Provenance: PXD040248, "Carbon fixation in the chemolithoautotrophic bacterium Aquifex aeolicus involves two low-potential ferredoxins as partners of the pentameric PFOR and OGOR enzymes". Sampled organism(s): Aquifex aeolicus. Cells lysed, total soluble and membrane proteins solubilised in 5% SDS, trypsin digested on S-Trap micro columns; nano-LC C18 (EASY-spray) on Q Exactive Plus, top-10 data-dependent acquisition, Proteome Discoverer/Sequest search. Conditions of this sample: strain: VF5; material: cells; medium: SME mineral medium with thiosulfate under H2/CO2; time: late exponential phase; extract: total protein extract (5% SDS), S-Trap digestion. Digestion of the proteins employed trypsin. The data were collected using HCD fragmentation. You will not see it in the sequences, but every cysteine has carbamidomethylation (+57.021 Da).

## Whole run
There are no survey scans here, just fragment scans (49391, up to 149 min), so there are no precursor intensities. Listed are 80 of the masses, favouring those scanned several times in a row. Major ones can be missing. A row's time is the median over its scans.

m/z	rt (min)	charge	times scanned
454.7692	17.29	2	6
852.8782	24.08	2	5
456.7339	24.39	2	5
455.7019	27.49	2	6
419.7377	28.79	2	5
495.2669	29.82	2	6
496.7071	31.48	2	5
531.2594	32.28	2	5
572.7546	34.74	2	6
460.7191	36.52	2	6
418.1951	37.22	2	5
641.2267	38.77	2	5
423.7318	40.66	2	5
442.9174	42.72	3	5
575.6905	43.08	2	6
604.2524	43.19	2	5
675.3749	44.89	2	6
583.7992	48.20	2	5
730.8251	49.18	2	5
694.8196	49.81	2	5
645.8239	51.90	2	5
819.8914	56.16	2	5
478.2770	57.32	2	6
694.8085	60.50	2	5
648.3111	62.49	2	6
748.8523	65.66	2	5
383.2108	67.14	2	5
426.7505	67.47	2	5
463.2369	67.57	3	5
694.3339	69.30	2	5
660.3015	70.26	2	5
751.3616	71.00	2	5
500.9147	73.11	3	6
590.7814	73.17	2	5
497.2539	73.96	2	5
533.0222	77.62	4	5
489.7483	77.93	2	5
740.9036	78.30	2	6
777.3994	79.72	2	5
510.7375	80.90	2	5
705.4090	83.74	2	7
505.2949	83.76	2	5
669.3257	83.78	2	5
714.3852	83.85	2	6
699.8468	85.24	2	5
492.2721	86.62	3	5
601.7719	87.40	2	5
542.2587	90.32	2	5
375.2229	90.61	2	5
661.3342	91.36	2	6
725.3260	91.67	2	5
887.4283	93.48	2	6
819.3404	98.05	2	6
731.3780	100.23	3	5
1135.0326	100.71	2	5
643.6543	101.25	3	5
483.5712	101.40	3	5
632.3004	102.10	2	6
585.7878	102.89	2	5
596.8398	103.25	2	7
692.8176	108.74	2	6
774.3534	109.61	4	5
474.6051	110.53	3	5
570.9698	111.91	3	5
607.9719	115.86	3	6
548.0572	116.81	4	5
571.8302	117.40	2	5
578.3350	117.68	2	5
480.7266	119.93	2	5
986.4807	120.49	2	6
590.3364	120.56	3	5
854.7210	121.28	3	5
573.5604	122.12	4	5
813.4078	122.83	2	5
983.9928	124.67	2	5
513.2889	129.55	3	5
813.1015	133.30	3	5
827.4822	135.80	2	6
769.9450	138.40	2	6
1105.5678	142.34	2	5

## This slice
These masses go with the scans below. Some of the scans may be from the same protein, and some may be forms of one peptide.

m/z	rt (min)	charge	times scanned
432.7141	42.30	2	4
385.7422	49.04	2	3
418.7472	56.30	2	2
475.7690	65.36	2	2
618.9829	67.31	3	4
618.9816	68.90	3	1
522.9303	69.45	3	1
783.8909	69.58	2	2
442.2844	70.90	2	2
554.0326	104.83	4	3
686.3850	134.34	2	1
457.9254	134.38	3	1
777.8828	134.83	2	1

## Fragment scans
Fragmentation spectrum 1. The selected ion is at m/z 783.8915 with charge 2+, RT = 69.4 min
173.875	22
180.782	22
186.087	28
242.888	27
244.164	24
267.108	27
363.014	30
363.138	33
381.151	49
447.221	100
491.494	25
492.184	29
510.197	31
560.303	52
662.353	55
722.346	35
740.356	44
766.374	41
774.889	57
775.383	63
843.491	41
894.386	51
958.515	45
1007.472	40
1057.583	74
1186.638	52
Annotation: 447.221 y4, 560.303 y5 +I, 843.491 y8 +AVI, 958.515 y9 +D, 1057.583 y10 +V, 1186.638 y11 +E, 662.353 y12++ +H, 381.151 b3 +ENH, 510.197 b4 +E, 894.386 b8, 1007.472 b9 +I, 363.138 b3-H2O, 492.184 b4-H2O, 774.889 precursor-H2O++, 775.383 precursor-NH3++, 186.087 GQ internal, 267.108 HE internal
ID: ENHEVDAVIIGQDK
Certainty: confident, 99%

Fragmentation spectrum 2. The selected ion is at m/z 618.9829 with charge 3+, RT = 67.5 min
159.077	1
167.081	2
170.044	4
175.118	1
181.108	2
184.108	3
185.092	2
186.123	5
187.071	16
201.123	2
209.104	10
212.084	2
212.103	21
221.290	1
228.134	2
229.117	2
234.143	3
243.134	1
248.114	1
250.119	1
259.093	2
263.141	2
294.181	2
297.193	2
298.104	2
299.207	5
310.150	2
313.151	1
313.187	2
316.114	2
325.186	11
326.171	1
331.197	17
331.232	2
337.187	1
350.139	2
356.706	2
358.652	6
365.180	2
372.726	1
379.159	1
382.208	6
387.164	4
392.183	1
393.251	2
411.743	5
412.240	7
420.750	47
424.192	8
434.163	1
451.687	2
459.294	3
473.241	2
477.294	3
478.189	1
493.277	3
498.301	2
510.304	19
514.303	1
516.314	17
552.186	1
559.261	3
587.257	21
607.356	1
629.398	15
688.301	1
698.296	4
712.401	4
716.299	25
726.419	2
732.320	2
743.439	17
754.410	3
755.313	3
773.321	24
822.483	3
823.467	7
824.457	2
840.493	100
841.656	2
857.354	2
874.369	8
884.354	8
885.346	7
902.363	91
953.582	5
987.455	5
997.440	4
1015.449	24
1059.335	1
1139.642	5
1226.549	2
Annotation: 234.143 y2 +SK, 331.197 y3 +P, 459.294 y4 +K, 516.314 y5 +G, 629.398 y6 +L, 743.439 y7 +N, 840.493 y8 +P, 420.750 y8++, 953.582 y9 +I, 477.294 y9++, 1139.642 y11 +GE, 209.104 b2 +HA, 310.150 b3 +T, 424.192 b4 +N, 587.257 b5 +Y, 716.299 b6 +E, 358.652 b6++, 773.321 b7 +G, 387.164 b7++, 902.363 b8 +E, 451.687 b8++, 1015.449 b9 +I, 1226.549 b11 +PN, 313.187 y3-H2O, 498.301 y5-H2O, 726.419 y7-NH3, 822.483 y8-H2O, 823.467 y8-NH3, 411.743 y8-H2O++, 412.240 y8-NH3++, 698.296 b6-H2O, 350.139 b6-NH3++, 755.313 b7-H2O, 884.354 b8-H2O, 885.346 b8-NH3, 997.440 b9-H2O, 181.108 a2, 559.261 a5, 688.301 a6, 874.369 a8, 987.455 a9, 159.077 EG-CO internal, 167.081 PS-H2O internal, 184.108 PN-CO internal, 185.092 PS internal, 186.123 GK internal, 187.071 EG internal, 212.103 PN internal, 228.134 NL internal, 243.134 EI internal, 298.104 EGE-H2O internal, 299.207 LGK internal, 316.114 EGE internal, 325.186 IPN internal, 379.159 TNY internal, 382.208 PNLG internal, 510.304 PNLGK internal, 607.356 PNLGKP internal
ID: HATNYEGEIPNLGKPSK
Certainty: confident, 99%

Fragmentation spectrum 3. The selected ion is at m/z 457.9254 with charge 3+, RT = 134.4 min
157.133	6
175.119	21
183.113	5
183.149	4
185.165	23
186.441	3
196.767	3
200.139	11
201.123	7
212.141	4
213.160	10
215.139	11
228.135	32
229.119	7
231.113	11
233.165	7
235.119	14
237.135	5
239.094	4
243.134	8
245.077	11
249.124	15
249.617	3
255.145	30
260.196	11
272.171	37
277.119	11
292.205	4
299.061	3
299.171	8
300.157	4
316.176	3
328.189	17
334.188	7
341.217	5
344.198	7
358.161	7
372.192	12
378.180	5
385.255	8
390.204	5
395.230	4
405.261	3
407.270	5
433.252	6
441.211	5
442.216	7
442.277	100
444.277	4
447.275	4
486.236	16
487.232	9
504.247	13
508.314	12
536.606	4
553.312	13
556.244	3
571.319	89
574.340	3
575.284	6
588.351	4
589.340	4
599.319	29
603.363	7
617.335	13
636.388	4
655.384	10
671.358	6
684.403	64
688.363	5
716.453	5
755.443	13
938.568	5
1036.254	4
Annotation: 175.119 y1 +R, 272.171 y2 +P, 385.255 y3 +L, 442.277 y4 +G, 571.319 y5 +E, 684.403 y6 +L, 755.443 y7 +A, 277.119 b2 +EF, 390.204 b3 +I, 504.247 b4 +N, 617.335 b5 +L, 688.363 b6 +A, 255.145 y2-NH3, 553.312 y5-H2O, 334.188 y6-NH3++, 372.192 b3-H2O, 486.236 b4-H2O, 599.319 b5-H2O, 249.124 a2, 200.139 IN-CO internal, 215.139 LE-CO internal, 228.135 IN internal, 243.134 LE internal, 299.171 NLA internal, 300.157 LEG internal, 341.217 INL internal
ID: EFINLALEGLPR
Certainty: confident, 99%

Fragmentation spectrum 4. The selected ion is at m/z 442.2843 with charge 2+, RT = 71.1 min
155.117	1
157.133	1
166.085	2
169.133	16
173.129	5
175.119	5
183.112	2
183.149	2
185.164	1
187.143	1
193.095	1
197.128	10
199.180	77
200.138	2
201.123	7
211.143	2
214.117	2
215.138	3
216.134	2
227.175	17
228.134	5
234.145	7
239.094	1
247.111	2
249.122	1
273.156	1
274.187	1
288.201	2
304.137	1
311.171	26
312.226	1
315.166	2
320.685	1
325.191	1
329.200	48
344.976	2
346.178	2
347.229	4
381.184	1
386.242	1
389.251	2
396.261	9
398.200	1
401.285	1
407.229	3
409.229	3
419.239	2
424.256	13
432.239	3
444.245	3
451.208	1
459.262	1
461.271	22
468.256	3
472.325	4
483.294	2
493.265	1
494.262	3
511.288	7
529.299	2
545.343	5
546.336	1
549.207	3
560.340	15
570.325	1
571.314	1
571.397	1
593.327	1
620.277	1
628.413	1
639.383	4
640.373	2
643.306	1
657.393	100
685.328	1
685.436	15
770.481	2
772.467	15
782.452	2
Annotation: 234.145 y2 +SK, 347.229 y3 +L, 461.271 y4 +N, 560.340 y5 +V, 657.393 y6 +P, 329.200 y6++, 770.481 y7 +I, 227.175 b2 +II, 216.134 y2-H2O, 444.245 y4-NH3, 639.383 y6-H2O, 320.685 y6-NH3++, 199.180 a2, 169.133 PV-CO internal, 173.129 LS-CO internal, 183.112 LS-H2O internal, 183.149 IP-CO internal, 197.128 PV internal, 200.138 NL-CO internal, 201.123 LS internal, 211.143 IP internal, 214.117 VN internal, 228.134 NL internal, 311.171 PVN internal, 315.166 NLS internal, 424.256 IPVN internal, 511.288 PVNLS internal
ID: IIPVNLSK
Certainty: confident, 99%

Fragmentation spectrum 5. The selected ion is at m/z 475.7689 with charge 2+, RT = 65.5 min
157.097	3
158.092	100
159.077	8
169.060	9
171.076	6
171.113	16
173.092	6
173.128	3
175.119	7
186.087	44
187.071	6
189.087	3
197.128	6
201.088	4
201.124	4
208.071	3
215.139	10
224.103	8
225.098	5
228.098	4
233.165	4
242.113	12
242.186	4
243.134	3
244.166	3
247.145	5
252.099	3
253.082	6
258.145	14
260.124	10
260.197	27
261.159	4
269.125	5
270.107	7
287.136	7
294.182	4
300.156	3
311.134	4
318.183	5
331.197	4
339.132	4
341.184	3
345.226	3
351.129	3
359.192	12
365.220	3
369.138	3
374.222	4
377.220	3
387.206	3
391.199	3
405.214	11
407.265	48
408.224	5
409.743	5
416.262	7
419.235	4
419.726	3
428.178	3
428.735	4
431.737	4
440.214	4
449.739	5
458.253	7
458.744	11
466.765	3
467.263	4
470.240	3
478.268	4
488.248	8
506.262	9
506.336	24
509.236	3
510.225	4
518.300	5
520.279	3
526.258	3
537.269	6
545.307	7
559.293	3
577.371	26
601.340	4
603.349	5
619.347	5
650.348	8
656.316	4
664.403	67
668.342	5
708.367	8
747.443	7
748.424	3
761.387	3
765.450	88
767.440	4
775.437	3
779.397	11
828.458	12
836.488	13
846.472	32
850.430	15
Annotation: 260.197 y2 +LK, 407.265 y3 +F, 506.336 y4 +V, 577.371 y5 +A, 664.403 y6 +S, 765.450 y7 +T, 836.488 y8 +A, 186.087 b2 +NA, 287.136 b3 +T, 242.186 y2-H2O, 747.443 y7-H2O, 748.424 y7-NH3, 374.222 y7-H2O++, 409.743 y8-H2O++, 169.060 b2-NH3, 269.125 b3-H2O, 270.107 b3-NH3, 428.178 b5-NH3, 526.258 b6-H2O, 158.092 a2, 466.765 precursor-H2O++, 159.077 SA internal, 171.076 TS-H2O internal, 173.092 AT internal, 189.087 TS internal, 233.165 FL-CO internal, 242.113 ATS-H2O internal, 247.145 VF internal, 258.145 SAV internal, 260.124 ATS internal, 261.159 FL internal, 318.183 AVF internal, 359.192 TSAV internal, 405.214 SAVF internal
ID: NATSAVFLK
Certainty: confident, 99%
Looks chimeric with: VAELENFK/2 at m/z 475.25, with 171.113 b2, 294.182 y2, 300.156 b3, 408.224 y3, 537.269 y4, 650.348 y5, 779.397 y6, 850.430 y7

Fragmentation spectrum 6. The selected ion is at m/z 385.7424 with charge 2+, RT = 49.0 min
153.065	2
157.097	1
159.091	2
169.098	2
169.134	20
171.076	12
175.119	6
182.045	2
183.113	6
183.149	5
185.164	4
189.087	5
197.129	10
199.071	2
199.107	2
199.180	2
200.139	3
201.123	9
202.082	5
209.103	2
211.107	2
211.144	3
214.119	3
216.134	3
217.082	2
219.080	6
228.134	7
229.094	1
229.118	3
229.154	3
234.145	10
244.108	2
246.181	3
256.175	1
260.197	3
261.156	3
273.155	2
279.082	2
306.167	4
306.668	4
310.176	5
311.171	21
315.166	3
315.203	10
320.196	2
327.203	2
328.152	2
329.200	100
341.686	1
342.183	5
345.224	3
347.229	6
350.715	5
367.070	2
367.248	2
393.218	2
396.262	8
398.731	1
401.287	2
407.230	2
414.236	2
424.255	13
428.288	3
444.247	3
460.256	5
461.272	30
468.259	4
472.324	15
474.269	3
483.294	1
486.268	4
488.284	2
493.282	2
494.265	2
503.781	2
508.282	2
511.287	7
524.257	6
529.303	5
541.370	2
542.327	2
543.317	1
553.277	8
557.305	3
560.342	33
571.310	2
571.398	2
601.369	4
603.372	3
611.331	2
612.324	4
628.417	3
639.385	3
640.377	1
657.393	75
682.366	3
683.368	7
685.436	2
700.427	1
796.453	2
Relative to scan 4, this peptide measures about 113.08 Da lighter. Shared peaks include scan 4's y2, y3, y4, y5, y6 and y6++.
Annotation: 234.145 y2 +SK, 347.229 y3 +L, 461.272 y4 +N, 560.342 y5 +V, 657.393 y6 +P, 329.200 y6++, 211.144 b2 +IP, 424.255 b4 +VN, 216.134 y2-H2O, 444.247 y4-NH3, 542.327 y5-H2O, 543.317 y5-NH3, 639.385 y6-H2O, 320.196 y6-H2O++, 407.230 b4-NH3, 183.149 a2, 396.262 a4, 169.134 PV-CO internal, 183.113 LS-H2O internal, 197.129 PV internal, 200.139 NL-CO internal, 201.123 LS internal, 214.119 VN internal, 228.134 NL internal, 311.171 PVN internal, 315.166 NLS internal, 327.203 VNL internal, 414.236 VNLS internal, 511.287 PVNLS internal
ID: IPVNLSK
Certainty: confident, 99%

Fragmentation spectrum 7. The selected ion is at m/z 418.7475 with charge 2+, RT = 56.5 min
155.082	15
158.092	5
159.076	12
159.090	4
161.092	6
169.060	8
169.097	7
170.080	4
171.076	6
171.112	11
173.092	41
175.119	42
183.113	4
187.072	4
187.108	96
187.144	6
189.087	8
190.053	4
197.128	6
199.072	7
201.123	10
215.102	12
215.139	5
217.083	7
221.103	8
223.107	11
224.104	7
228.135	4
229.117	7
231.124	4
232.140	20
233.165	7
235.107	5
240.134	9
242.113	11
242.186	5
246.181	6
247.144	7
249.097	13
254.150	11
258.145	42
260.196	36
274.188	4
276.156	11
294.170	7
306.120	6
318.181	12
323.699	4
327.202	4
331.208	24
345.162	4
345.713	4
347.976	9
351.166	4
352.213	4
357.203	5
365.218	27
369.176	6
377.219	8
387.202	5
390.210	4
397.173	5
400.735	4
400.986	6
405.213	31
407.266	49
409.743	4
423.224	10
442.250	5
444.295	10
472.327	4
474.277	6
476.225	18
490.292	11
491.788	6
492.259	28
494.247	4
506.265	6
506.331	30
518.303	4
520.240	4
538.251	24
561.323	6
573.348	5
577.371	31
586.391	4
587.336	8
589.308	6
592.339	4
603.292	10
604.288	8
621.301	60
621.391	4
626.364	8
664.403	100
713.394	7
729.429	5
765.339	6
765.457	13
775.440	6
Compared with scan 5, this peptide measures about 114.04 Da lighter. The peaks in common include scan 5's y2, y3, y4, y5, y6 and y7. Shifted by that mass: that scan's b3 to 173.092 (b2 here).
Annotation: 260.196 y2 +LK, 407.266 y3 +F, 506.331 y4 +V, 577.371 y5 +A, 664.403 y6 +S, 765.457 y7 +T, 173.092 b2 +AT, 242.186 y2-H2O, 323.699 y6-H2O++, 155.082 b2-H2O, 242.113 b3-H2O, 409.743 precursor-H2O++, 240.134 SAV-H2O internal, 258.145 SAV internal, 318.181 AVF internal, 405.213 SAVF internal
ID: ATSAVFLK
Certainty: confident, 99%

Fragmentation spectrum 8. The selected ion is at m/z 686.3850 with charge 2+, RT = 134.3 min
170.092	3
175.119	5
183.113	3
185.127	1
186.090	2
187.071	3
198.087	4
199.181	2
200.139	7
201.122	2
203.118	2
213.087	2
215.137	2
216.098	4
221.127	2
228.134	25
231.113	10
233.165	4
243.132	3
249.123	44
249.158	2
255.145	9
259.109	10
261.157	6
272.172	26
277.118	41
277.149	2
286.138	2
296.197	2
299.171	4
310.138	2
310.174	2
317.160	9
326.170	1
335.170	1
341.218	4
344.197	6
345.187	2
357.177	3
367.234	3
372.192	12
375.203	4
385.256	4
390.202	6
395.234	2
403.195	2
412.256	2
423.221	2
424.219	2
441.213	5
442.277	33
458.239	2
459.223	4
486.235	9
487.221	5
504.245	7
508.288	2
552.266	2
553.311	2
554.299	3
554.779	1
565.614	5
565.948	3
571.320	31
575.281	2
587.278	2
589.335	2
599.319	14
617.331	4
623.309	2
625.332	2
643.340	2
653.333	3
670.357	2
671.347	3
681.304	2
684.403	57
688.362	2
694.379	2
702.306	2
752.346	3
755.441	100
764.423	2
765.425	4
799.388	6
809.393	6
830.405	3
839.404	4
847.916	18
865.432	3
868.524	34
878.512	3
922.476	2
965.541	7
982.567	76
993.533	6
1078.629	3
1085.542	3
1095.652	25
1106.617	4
Same neutral mass as scan 3, at another charge and at about the same time. Recurring here: that scan's b6, y1, y2, y3, y4, y5, y6 and y7.
Annotation: 175.119 y1 +R, 272.172 y2 +P, 385.256 y3 +L, 442.277 y4 +G, 571.320 y5 +E, 684.403 y6 +L, 755.441 y7 +A, 868.524 y8 +L, 982.567 y9 +N, 1095.652 y10 +I, 277.118 b2 +EF, 390.202 b3 +I, 504.245 b4 +N, 617.331 b5 +L, 688.362 b6 +A, 255.145 y2-NH3, 553.311 y5-H2O, 554.299 y5-NH3, 965.541 y9-NH3, 1078.629 y10-NH3, 259.109 b2-H2O, 372.192 b3-H2O, 486.235 b4-H2O, 487.221 b4-NH3, 599.319 b5-H2O, 670.357 b6-H2O, 249.123 a2, 589.335 a5, 185.127 LA internal, 187.071 EG internal, 200.139 IN-CO internal, 215.137 LE-CO internal, 228.134 IN internal, 243.132 LE internal, 299.171 NLA internal, 341.218 INL internal, 375.203 FIN internal, 412.256 INLA internal
ID: EFINLALEGLPR
Certainty: confident, 99%
Looks chimeric with: GGTFPPDLEEAIKDYYNK/3 at m/z 686.33, with 216.098 b3, 261.157 y2, 424.219 y3, 702.306 y5, 830.405 y6

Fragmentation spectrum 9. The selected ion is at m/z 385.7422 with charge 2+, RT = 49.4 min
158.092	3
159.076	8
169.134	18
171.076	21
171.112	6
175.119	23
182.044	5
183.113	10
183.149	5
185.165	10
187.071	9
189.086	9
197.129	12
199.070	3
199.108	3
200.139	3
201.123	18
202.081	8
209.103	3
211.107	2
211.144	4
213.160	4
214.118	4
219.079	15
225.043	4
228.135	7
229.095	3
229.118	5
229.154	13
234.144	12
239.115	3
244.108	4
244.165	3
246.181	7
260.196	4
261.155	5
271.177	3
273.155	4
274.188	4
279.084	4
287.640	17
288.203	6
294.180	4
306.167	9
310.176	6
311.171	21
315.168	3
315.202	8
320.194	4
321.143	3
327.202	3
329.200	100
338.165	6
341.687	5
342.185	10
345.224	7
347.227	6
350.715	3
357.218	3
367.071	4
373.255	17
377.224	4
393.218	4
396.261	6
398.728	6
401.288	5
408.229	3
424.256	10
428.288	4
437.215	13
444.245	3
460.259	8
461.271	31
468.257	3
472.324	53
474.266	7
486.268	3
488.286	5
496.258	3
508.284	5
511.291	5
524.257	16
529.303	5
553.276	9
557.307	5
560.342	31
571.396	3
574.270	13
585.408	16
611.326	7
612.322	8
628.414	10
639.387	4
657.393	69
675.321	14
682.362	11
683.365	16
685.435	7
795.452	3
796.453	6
Same precursor as scan 6 and at about the same time. Recurring here: that scan's b2, b4, y2, y3, y4, y5, y6 and y6++.
Annotation: 234.144 y2 +SK, 347.227 y3 +L, 461.271 y4 +N, 560.342 y5 +V, 657.393 y6 +P, 329.200 y6++, 211.144 b2 +IP, 424.256 b4 +VN, 444.245 y4-NH3, 639.387 y6-H2O, 320.194 y6-H2O++, 183.149 a2, 396.261 a4, 311.171 PVN internal, 315.168 NLS internal, 327.202 VNL internal, 511.291 PVNLS internal
ID: IPVNLSK
Certainty: probable, 95%

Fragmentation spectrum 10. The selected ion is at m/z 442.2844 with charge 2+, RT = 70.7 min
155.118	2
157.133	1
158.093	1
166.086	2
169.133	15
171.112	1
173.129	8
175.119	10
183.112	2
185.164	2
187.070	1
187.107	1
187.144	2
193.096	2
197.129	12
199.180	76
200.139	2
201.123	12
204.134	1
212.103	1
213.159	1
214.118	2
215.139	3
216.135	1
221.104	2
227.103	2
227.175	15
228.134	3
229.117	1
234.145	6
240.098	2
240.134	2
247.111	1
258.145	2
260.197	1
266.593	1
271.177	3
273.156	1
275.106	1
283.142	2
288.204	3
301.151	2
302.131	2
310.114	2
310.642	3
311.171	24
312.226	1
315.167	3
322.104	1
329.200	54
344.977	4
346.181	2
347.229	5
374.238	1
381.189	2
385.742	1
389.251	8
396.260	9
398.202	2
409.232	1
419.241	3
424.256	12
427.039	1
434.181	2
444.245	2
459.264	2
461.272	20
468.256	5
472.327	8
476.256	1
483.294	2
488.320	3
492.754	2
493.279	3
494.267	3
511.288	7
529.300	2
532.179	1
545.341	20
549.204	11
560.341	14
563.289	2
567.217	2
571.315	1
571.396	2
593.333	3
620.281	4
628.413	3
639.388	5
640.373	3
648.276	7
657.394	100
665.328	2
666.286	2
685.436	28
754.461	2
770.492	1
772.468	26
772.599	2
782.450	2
Same precursor as scan 4 and at about the same time. Recurring here: scan 4's b2, y2, y3, y4, y5, y6 and y6++.
Annotation: 234.145 y2 +SK, 347.229 y3 +L, 461.272 y4 +N, 560.341 y5 +V, 657.394 y6 +P, 329.200 y6++, 385.742 y7++ +I, 227.175 b2 +II, 216.135 y2-H2O, 444.245 y4-NH3, 639.388 y6-H2O, 199.180 a2, 169.133 PV-CO internal, 173.129 LS-CO internal, 183.112 LS-H2O internal, 197.129 PV internal, 200.139 NL-CO internal, 201.123 LS internal, 214.118 VN internal, 228.134 NL internal, 311.171 PVN internal, 315.167 NLS internal, 424.256 IPVN internal, 511.288 PVNLS internal
ID: IIPVNLSK
Certainty: confident, 99%

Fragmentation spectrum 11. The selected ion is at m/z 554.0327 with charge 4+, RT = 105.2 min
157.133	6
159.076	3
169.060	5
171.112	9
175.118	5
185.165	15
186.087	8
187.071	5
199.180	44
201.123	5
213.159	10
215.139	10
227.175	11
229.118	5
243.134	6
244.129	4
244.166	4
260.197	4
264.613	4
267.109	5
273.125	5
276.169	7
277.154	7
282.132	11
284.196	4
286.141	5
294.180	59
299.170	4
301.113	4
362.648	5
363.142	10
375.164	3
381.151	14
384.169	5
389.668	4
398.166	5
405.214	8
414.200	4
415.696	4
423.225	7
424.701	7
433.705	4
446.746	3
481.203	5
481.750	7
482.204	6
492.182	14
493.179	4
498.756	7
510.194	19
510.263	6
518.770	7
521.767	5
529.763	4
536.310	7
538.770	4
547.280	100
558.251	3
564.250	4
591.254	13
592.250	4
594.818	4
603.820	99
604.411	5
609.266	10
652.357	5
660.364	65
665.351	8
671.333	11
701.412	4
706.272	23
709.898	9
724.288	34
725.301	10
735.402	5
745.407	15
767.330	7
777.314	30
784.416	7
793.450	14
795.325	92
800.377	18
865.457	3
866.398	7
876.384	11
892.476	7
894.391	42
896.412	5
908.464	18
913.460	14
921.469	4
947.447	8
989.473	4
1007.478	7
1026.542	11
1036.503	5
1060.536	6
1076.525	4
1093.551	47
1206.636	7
Compared with scan 1, this peptide measures about 646.33 Da heavier. The peaks in common include that scan's b3, b4, b8 and b9. Shifted by that mass: that scan's y4 to 1093.551 (y9 here), y5 to 1206.636 (y10 here).
Annotation: 294.180 y2 +FK, 423.225 y3 +E, 536.310 y4 +I, 665.351 y5 +E, 793.450 y6 +K, 908.464 y7 +D, 518.770 y8++ +Q, 1093.551 y9 +G, 547.280 y9++, 1206.636 y10 +I, 603.820 y10++, 660.364 y11++ +I, 709.898 y12++ +V, 521.767 y18++++, 381.151 b3 +ENH, 510.194 b4 +E, 609.266 b5 +V, 724.288 b6 +D, 362.648 b6++, 795.325 b7 +A, 398.166 b7++, 894.391 b8 +V, 1007.478 b9 +I, 276.169 y2-H2O, 277.154 y2-NH3, 405.214 y3-H2O, 1076.525 y9-NH3, 538.770 y9-NH3++, 594.818 y10-H2O++, 363.142 b3-H2O, 492.182 b4-H2O, 591.254 b5-H2O, 706.272 b6-H2O, 777.314 b7-H2O, 876.384 b8-H2O, 989.473 b9-H2O, 767.330 a7, 866.398 a8, 159.076 DA-CO internal, 171.112 AV internal, 185.165 VI-CO internal, 186.087 GQ internal, 187.071 DA internal, 199.180 II-CO internal, 201.123 EV-CO internal, 213.159 VI internal, 215.139 EI-CO internal, 227.175 II internal, 229.118 EV internal, 243.134 EI internal, 244.129 DK internal, 267.109 HE internal, 284.196 AVI internal, 286.141 VDA internal, 299.170 IGQ internal, 301.113 GQD internal, 414.200 IGQD internal, 481.203 HEVD internal
ID: ENHEVDAVIIGQDKEIEFK
Certainty: confident, 99%

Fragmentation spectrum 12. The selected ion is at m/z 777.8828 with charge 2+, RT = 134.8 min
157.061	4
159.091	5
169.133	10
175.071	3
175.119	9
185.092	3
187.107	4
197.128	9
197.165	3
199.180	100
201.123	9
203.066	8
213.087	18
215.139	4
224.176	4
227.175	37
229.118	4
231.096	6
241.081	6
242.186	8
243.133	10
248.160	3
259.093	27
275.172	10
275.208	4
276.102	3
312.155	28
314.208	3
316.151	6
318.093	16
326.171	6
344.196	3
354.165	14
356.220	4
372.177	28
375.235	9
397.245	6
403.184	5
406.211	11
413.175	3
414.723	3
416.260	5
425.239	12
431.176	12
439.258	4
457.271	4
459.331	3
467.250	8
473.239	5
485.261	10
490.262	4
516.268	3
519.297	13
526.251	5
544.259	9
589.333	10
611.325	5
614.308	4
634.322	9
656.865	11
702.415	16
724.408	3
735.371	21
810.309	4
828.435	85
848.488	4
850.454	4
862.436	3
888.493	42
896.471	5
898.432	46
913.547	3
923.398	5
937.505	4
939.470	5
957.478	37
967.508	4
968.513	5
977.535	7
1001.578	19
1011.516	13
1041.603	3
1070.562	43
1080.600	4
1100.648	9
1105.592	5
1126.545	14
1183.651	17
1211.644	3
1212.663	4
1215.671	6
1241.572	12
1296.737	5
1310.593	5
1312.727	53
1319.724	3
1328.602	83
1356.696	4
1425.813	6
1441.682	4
Annotation: 275.172 y3 +GAK, 406.211 y4 +M, 519.297 y5 +L, 634.322 y6 +D, 735.371 y7 +T, 898.432 y8 +Y, 1011.516 y9 +I, 1126.545 y10 +D, 1241.572 y11 +D, 1328.602 y12 +S, 1441.682 y13 +I, 227.175 b2 +LI, 314.208 b3 +S, 544.259 b5 +DD, 201.123 y2-NH3, 1310.593 y12-H2O, 526.251 b5-H2O, 199.180 a2, 516.268 a5, 316.151 ISD internal, 318.093 SDD internal, 431.176 ISDD internal
ID: LISDDIYTDLMGAK
Certainty: probable, 90%

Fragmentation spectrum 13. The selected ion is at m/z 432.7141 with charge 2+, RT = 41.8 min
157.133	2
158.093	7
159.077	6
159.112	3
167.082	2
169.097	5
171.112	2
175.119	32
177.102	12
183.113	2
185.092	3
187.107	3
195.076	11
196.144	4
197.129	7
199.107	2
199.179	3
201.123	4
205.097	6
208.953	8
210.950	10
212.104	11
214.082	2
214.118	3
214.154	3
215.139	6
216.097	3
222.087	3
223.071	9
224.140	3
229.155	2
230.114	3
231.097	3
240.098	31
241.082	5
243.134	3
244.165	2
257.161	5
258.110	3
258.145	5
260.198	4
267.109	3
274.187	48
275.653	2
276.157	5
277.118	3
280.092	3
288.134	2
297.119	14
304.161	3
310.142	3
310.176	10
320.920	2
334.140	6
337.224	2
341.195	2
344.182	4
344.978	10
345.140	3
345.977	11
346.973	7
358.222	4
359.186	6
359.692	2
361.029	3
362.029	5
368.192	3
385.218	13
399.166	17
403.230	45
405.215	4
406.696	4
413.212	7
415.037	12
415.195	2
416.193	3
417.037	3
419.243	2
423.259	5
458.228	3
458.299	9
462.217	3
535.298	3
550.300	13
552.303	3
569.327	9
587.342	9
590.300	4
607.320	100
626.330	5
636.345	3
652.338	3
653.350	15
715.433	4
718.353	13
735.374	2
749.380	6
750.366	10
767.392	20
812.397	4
Annotation: 175.119 y1 +R, 274.187 y2 +V, 403.230 y3 +E, 550.300 y4 +F, 275.653 y4++, 607.320 y5 +G, 304.161 y5++, 735.374 y6 +Q, 368.192 y6++, 258.110 b2 +EQ, 158.093 y1-NH3, 257.161 y2-NH3, 385.218 y3-H2O, 590.300 y5-NH3, 718.353 y6-NH3, 359.186 y6-H2O++, 240.098 b2-H2O, 241.082 b2-NH3, 297.119 b3-H2O, 230.114 a2, 177.102 GF-CO internal, 205.097 GF internal, 277.118 FE internal, 334.140 GFE internal
ID: EQGFEVR
Certainty: confident, 99%

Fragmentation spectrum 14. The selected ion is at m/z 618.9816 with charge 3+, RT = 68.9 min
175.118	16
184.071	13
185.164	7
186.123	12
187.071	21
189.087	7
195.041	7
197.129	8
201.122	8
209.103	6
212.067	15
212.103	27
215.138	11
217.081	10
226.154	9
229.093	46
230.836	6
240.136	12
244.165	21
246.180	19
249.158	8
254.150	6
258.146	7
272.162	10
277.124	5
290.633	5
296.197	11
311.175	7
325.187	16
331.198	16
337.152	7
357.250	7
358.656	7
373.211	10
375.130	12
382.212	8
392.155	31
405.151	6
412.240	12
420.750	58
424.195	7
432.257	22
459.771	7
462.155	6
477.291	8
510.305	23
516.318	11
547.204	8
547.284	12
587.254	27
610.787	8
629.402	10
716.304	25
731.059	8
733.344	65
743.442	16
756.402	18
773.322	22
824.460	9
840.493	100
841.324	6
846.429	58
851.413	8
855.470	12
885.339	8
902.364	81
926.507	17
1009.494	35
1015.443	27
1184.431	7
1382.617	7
The same precursor as scan 2. The peaks in common include scan 2's b9, y3, y5, y6, y7, y8, y8++ and y9++.
Annotation: 331.198 y3 +PSK, 516.318 y5 +GK, 629.402 y6 +L, 743.442 y7 +N, 840.493 y8 +P, 420.750 y8++, 477.291 y9++ +I, 209.103 b2 +HA, 424.195 b4 +TN, 587.254 b5 +Y, 716.304 b6 +E, 358.656 b6++, 773.322 b7 +G, 902.364 b8 +E, 1015.443 b9 +I, 412.240 y8-NH3++, 885.339 b8-NH3, 325.187 IPN internal, 382.212 PNLG internal, 510.305 PNLGK internal
ID: HATNYEGEIPNLGKPSK
Certainty: confident, 98%

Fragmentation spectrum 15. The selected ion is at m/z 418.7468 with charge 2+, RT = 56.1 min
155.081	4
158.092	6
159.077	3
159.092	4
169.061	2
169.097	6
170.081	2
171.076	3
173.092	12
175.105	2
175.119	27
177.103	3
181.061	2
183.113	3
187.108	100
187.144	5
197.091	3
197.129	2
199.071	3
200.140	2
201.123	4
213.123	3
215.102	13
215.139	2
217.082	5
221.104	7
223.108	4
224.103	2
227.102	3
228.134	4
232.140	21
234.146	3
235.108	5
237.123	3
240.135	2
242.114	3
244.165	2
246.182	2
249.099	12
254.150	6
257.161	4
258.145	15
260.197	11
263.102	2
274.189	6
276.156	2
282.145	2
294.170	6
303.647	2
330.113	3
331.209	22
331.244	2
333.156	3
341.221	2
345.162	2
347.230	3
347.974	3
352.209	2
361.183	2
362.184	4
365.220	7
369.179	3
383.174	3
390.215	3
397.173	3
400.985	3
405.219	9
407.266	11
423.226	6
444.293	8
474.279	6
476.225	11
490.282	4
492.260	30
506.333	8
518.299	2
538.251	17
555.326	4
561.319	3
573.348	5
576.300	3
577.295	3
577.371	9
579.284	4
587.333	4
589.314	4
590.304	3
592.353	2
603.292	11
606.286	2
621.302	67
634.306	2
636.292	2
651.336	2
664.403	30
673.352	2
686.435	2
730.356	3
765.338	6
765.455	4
The same precursor as scan 7 and at about the same time. Recurring here: that scan's b2, y2, y3, y4, y5, y6 and y7.
Annotation: 260.197 y2 +LK, 407.266 y3 +F, 506.333 y4 +V, 577.371 y5 +A, 664.403 y6 +S, 765.455 y7 +T, 173.092 b2 +AT, 577.295 b6, 155.081 b2-H2O, 242.114 b3-H2O
ID: ATSAVFLK
Certainty: probable, 90%

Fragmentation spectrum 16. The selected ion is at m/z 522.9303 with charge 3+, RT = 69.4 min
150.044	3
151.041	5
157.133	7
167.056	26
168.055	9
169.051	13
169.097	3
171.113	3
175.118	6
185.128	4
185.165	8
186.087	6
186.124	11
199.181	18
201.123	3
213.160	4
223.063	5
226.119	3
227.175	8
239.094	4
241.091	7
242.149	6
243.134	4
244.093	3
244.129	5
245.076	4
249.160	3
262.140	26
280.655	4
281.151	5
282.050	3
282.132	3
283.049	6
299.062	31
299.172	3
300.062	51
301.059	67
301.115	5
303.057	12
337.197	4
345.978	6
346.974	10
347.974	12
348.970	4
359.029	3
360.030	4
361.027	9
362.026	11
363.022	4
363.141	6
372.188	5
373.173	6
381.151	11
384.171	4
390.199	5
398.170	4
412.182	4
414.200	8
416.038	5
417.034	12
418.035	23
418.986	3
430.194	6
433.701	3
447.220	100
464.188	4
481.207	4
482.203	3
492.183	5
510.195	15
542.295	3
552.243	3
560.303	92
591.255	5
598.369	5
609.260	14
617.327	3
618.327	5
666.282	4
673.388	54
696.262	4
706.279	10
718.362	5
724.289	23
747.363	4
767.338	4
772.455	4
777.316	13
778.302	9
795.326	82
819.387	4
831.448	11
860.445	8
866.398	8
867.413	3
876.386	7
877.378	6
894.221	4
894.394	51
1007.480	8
Same neutral mass as scan 1, at another charge and at about the same time. Recurring here: scan 1's b3, b4, b8, b9, y4 and y5.
Annotation: 262.140 y2 +DK, 390.199 y3 +Q, 447.220 y4 +G, 560.303 y5 +I, 280.655 y5++, 673.388 y6 +I, 337.197 y6++, 772.455 y7 +V, 244.093 b2 +EN, 381.151 b3 +H, 510.195 b4 +E, 609.260 b5 +V, 724.289 b6 +D, 795.326 b7 +A, 398.170 b7++, 894.394 b8 +V, 1007.480 b9 +I, 244.129 y2-H2O, 372.188 y3-H2O, 373.173 y3-NH3, 430.194 y4-NH3, 542.295 y5-H2O, 363.141 b3-H2O, 492.183 b4-H2O, 591.255 b5-H2O, 706.279 b6-H2O, 777.316 b7-H2O, 778.302 b7-NH3, 876.386 b8-H2O, 482.203 a4, 866.398 a8, 171.113 AV internal, 185.165 VI-CO internal, 186.087 GQ internal, 199.181 II-CO internal, 213.160 VI internal, 227.175 II internal, 299.172 IGQ internal, 301.115 GQD internal, 414.200 IGQD internal, 481.207 HEVD internal
ID: ENHEVDAVIIGQDK
Certainty: confident, 99%

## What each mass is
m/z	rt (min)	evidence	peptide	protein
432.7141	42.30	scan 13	EQGFEVR	Uncharacterized protein (O67096)
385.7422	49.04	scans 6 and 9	IPVNLSK	Uncharacterized protein (O67096)
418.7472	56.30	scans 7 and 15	ATSAVFLK	Uncharacterized protein (O67096)
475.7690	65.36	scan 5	NATSAVFLK	Uncharacterized protein (O67096)
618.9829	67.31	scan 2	HATNYEGEIPNLGKPSK	Uncharacterized protein (O67096)
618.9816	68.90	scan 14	HATNYEGEIPNLGKPSK	Uncharacterized protein (O67096)
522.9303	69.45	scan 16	ENHEVDAVIIGQDK	Uncharacterized protein (O67096)
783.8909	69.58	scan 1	ENHEVDAVIIGQDK	Uncharacterized protein (O67096)
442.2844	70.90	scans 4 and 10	IIPVNLSK	Uncharacterized protein (O67096)
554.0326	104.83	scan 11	ENHEVDAVIIGQDKEIEFK	Uncharacterized protein (O67096)
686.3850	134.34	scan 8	EFINLALEGLPR	Uncharacterized protein (O67096)
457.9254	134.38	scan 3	EFINLALEGLPR	Uncharacterized protein (O67096)
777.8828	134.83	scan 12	LISDDIYTDLMGAK	Uncharacterized protein (O67096)

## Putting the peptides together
- Scans 1, 2, 3, 4, 5, 6, 7, 8, 9, 10, 11, 12, 13, 14, 15 and 16: 10 peptides of Uncharacterized protein (aq_966, O67096). These scans cover residues 8-33, 37-45, 49-56, 78-106 and 111-124 of its 169 residues.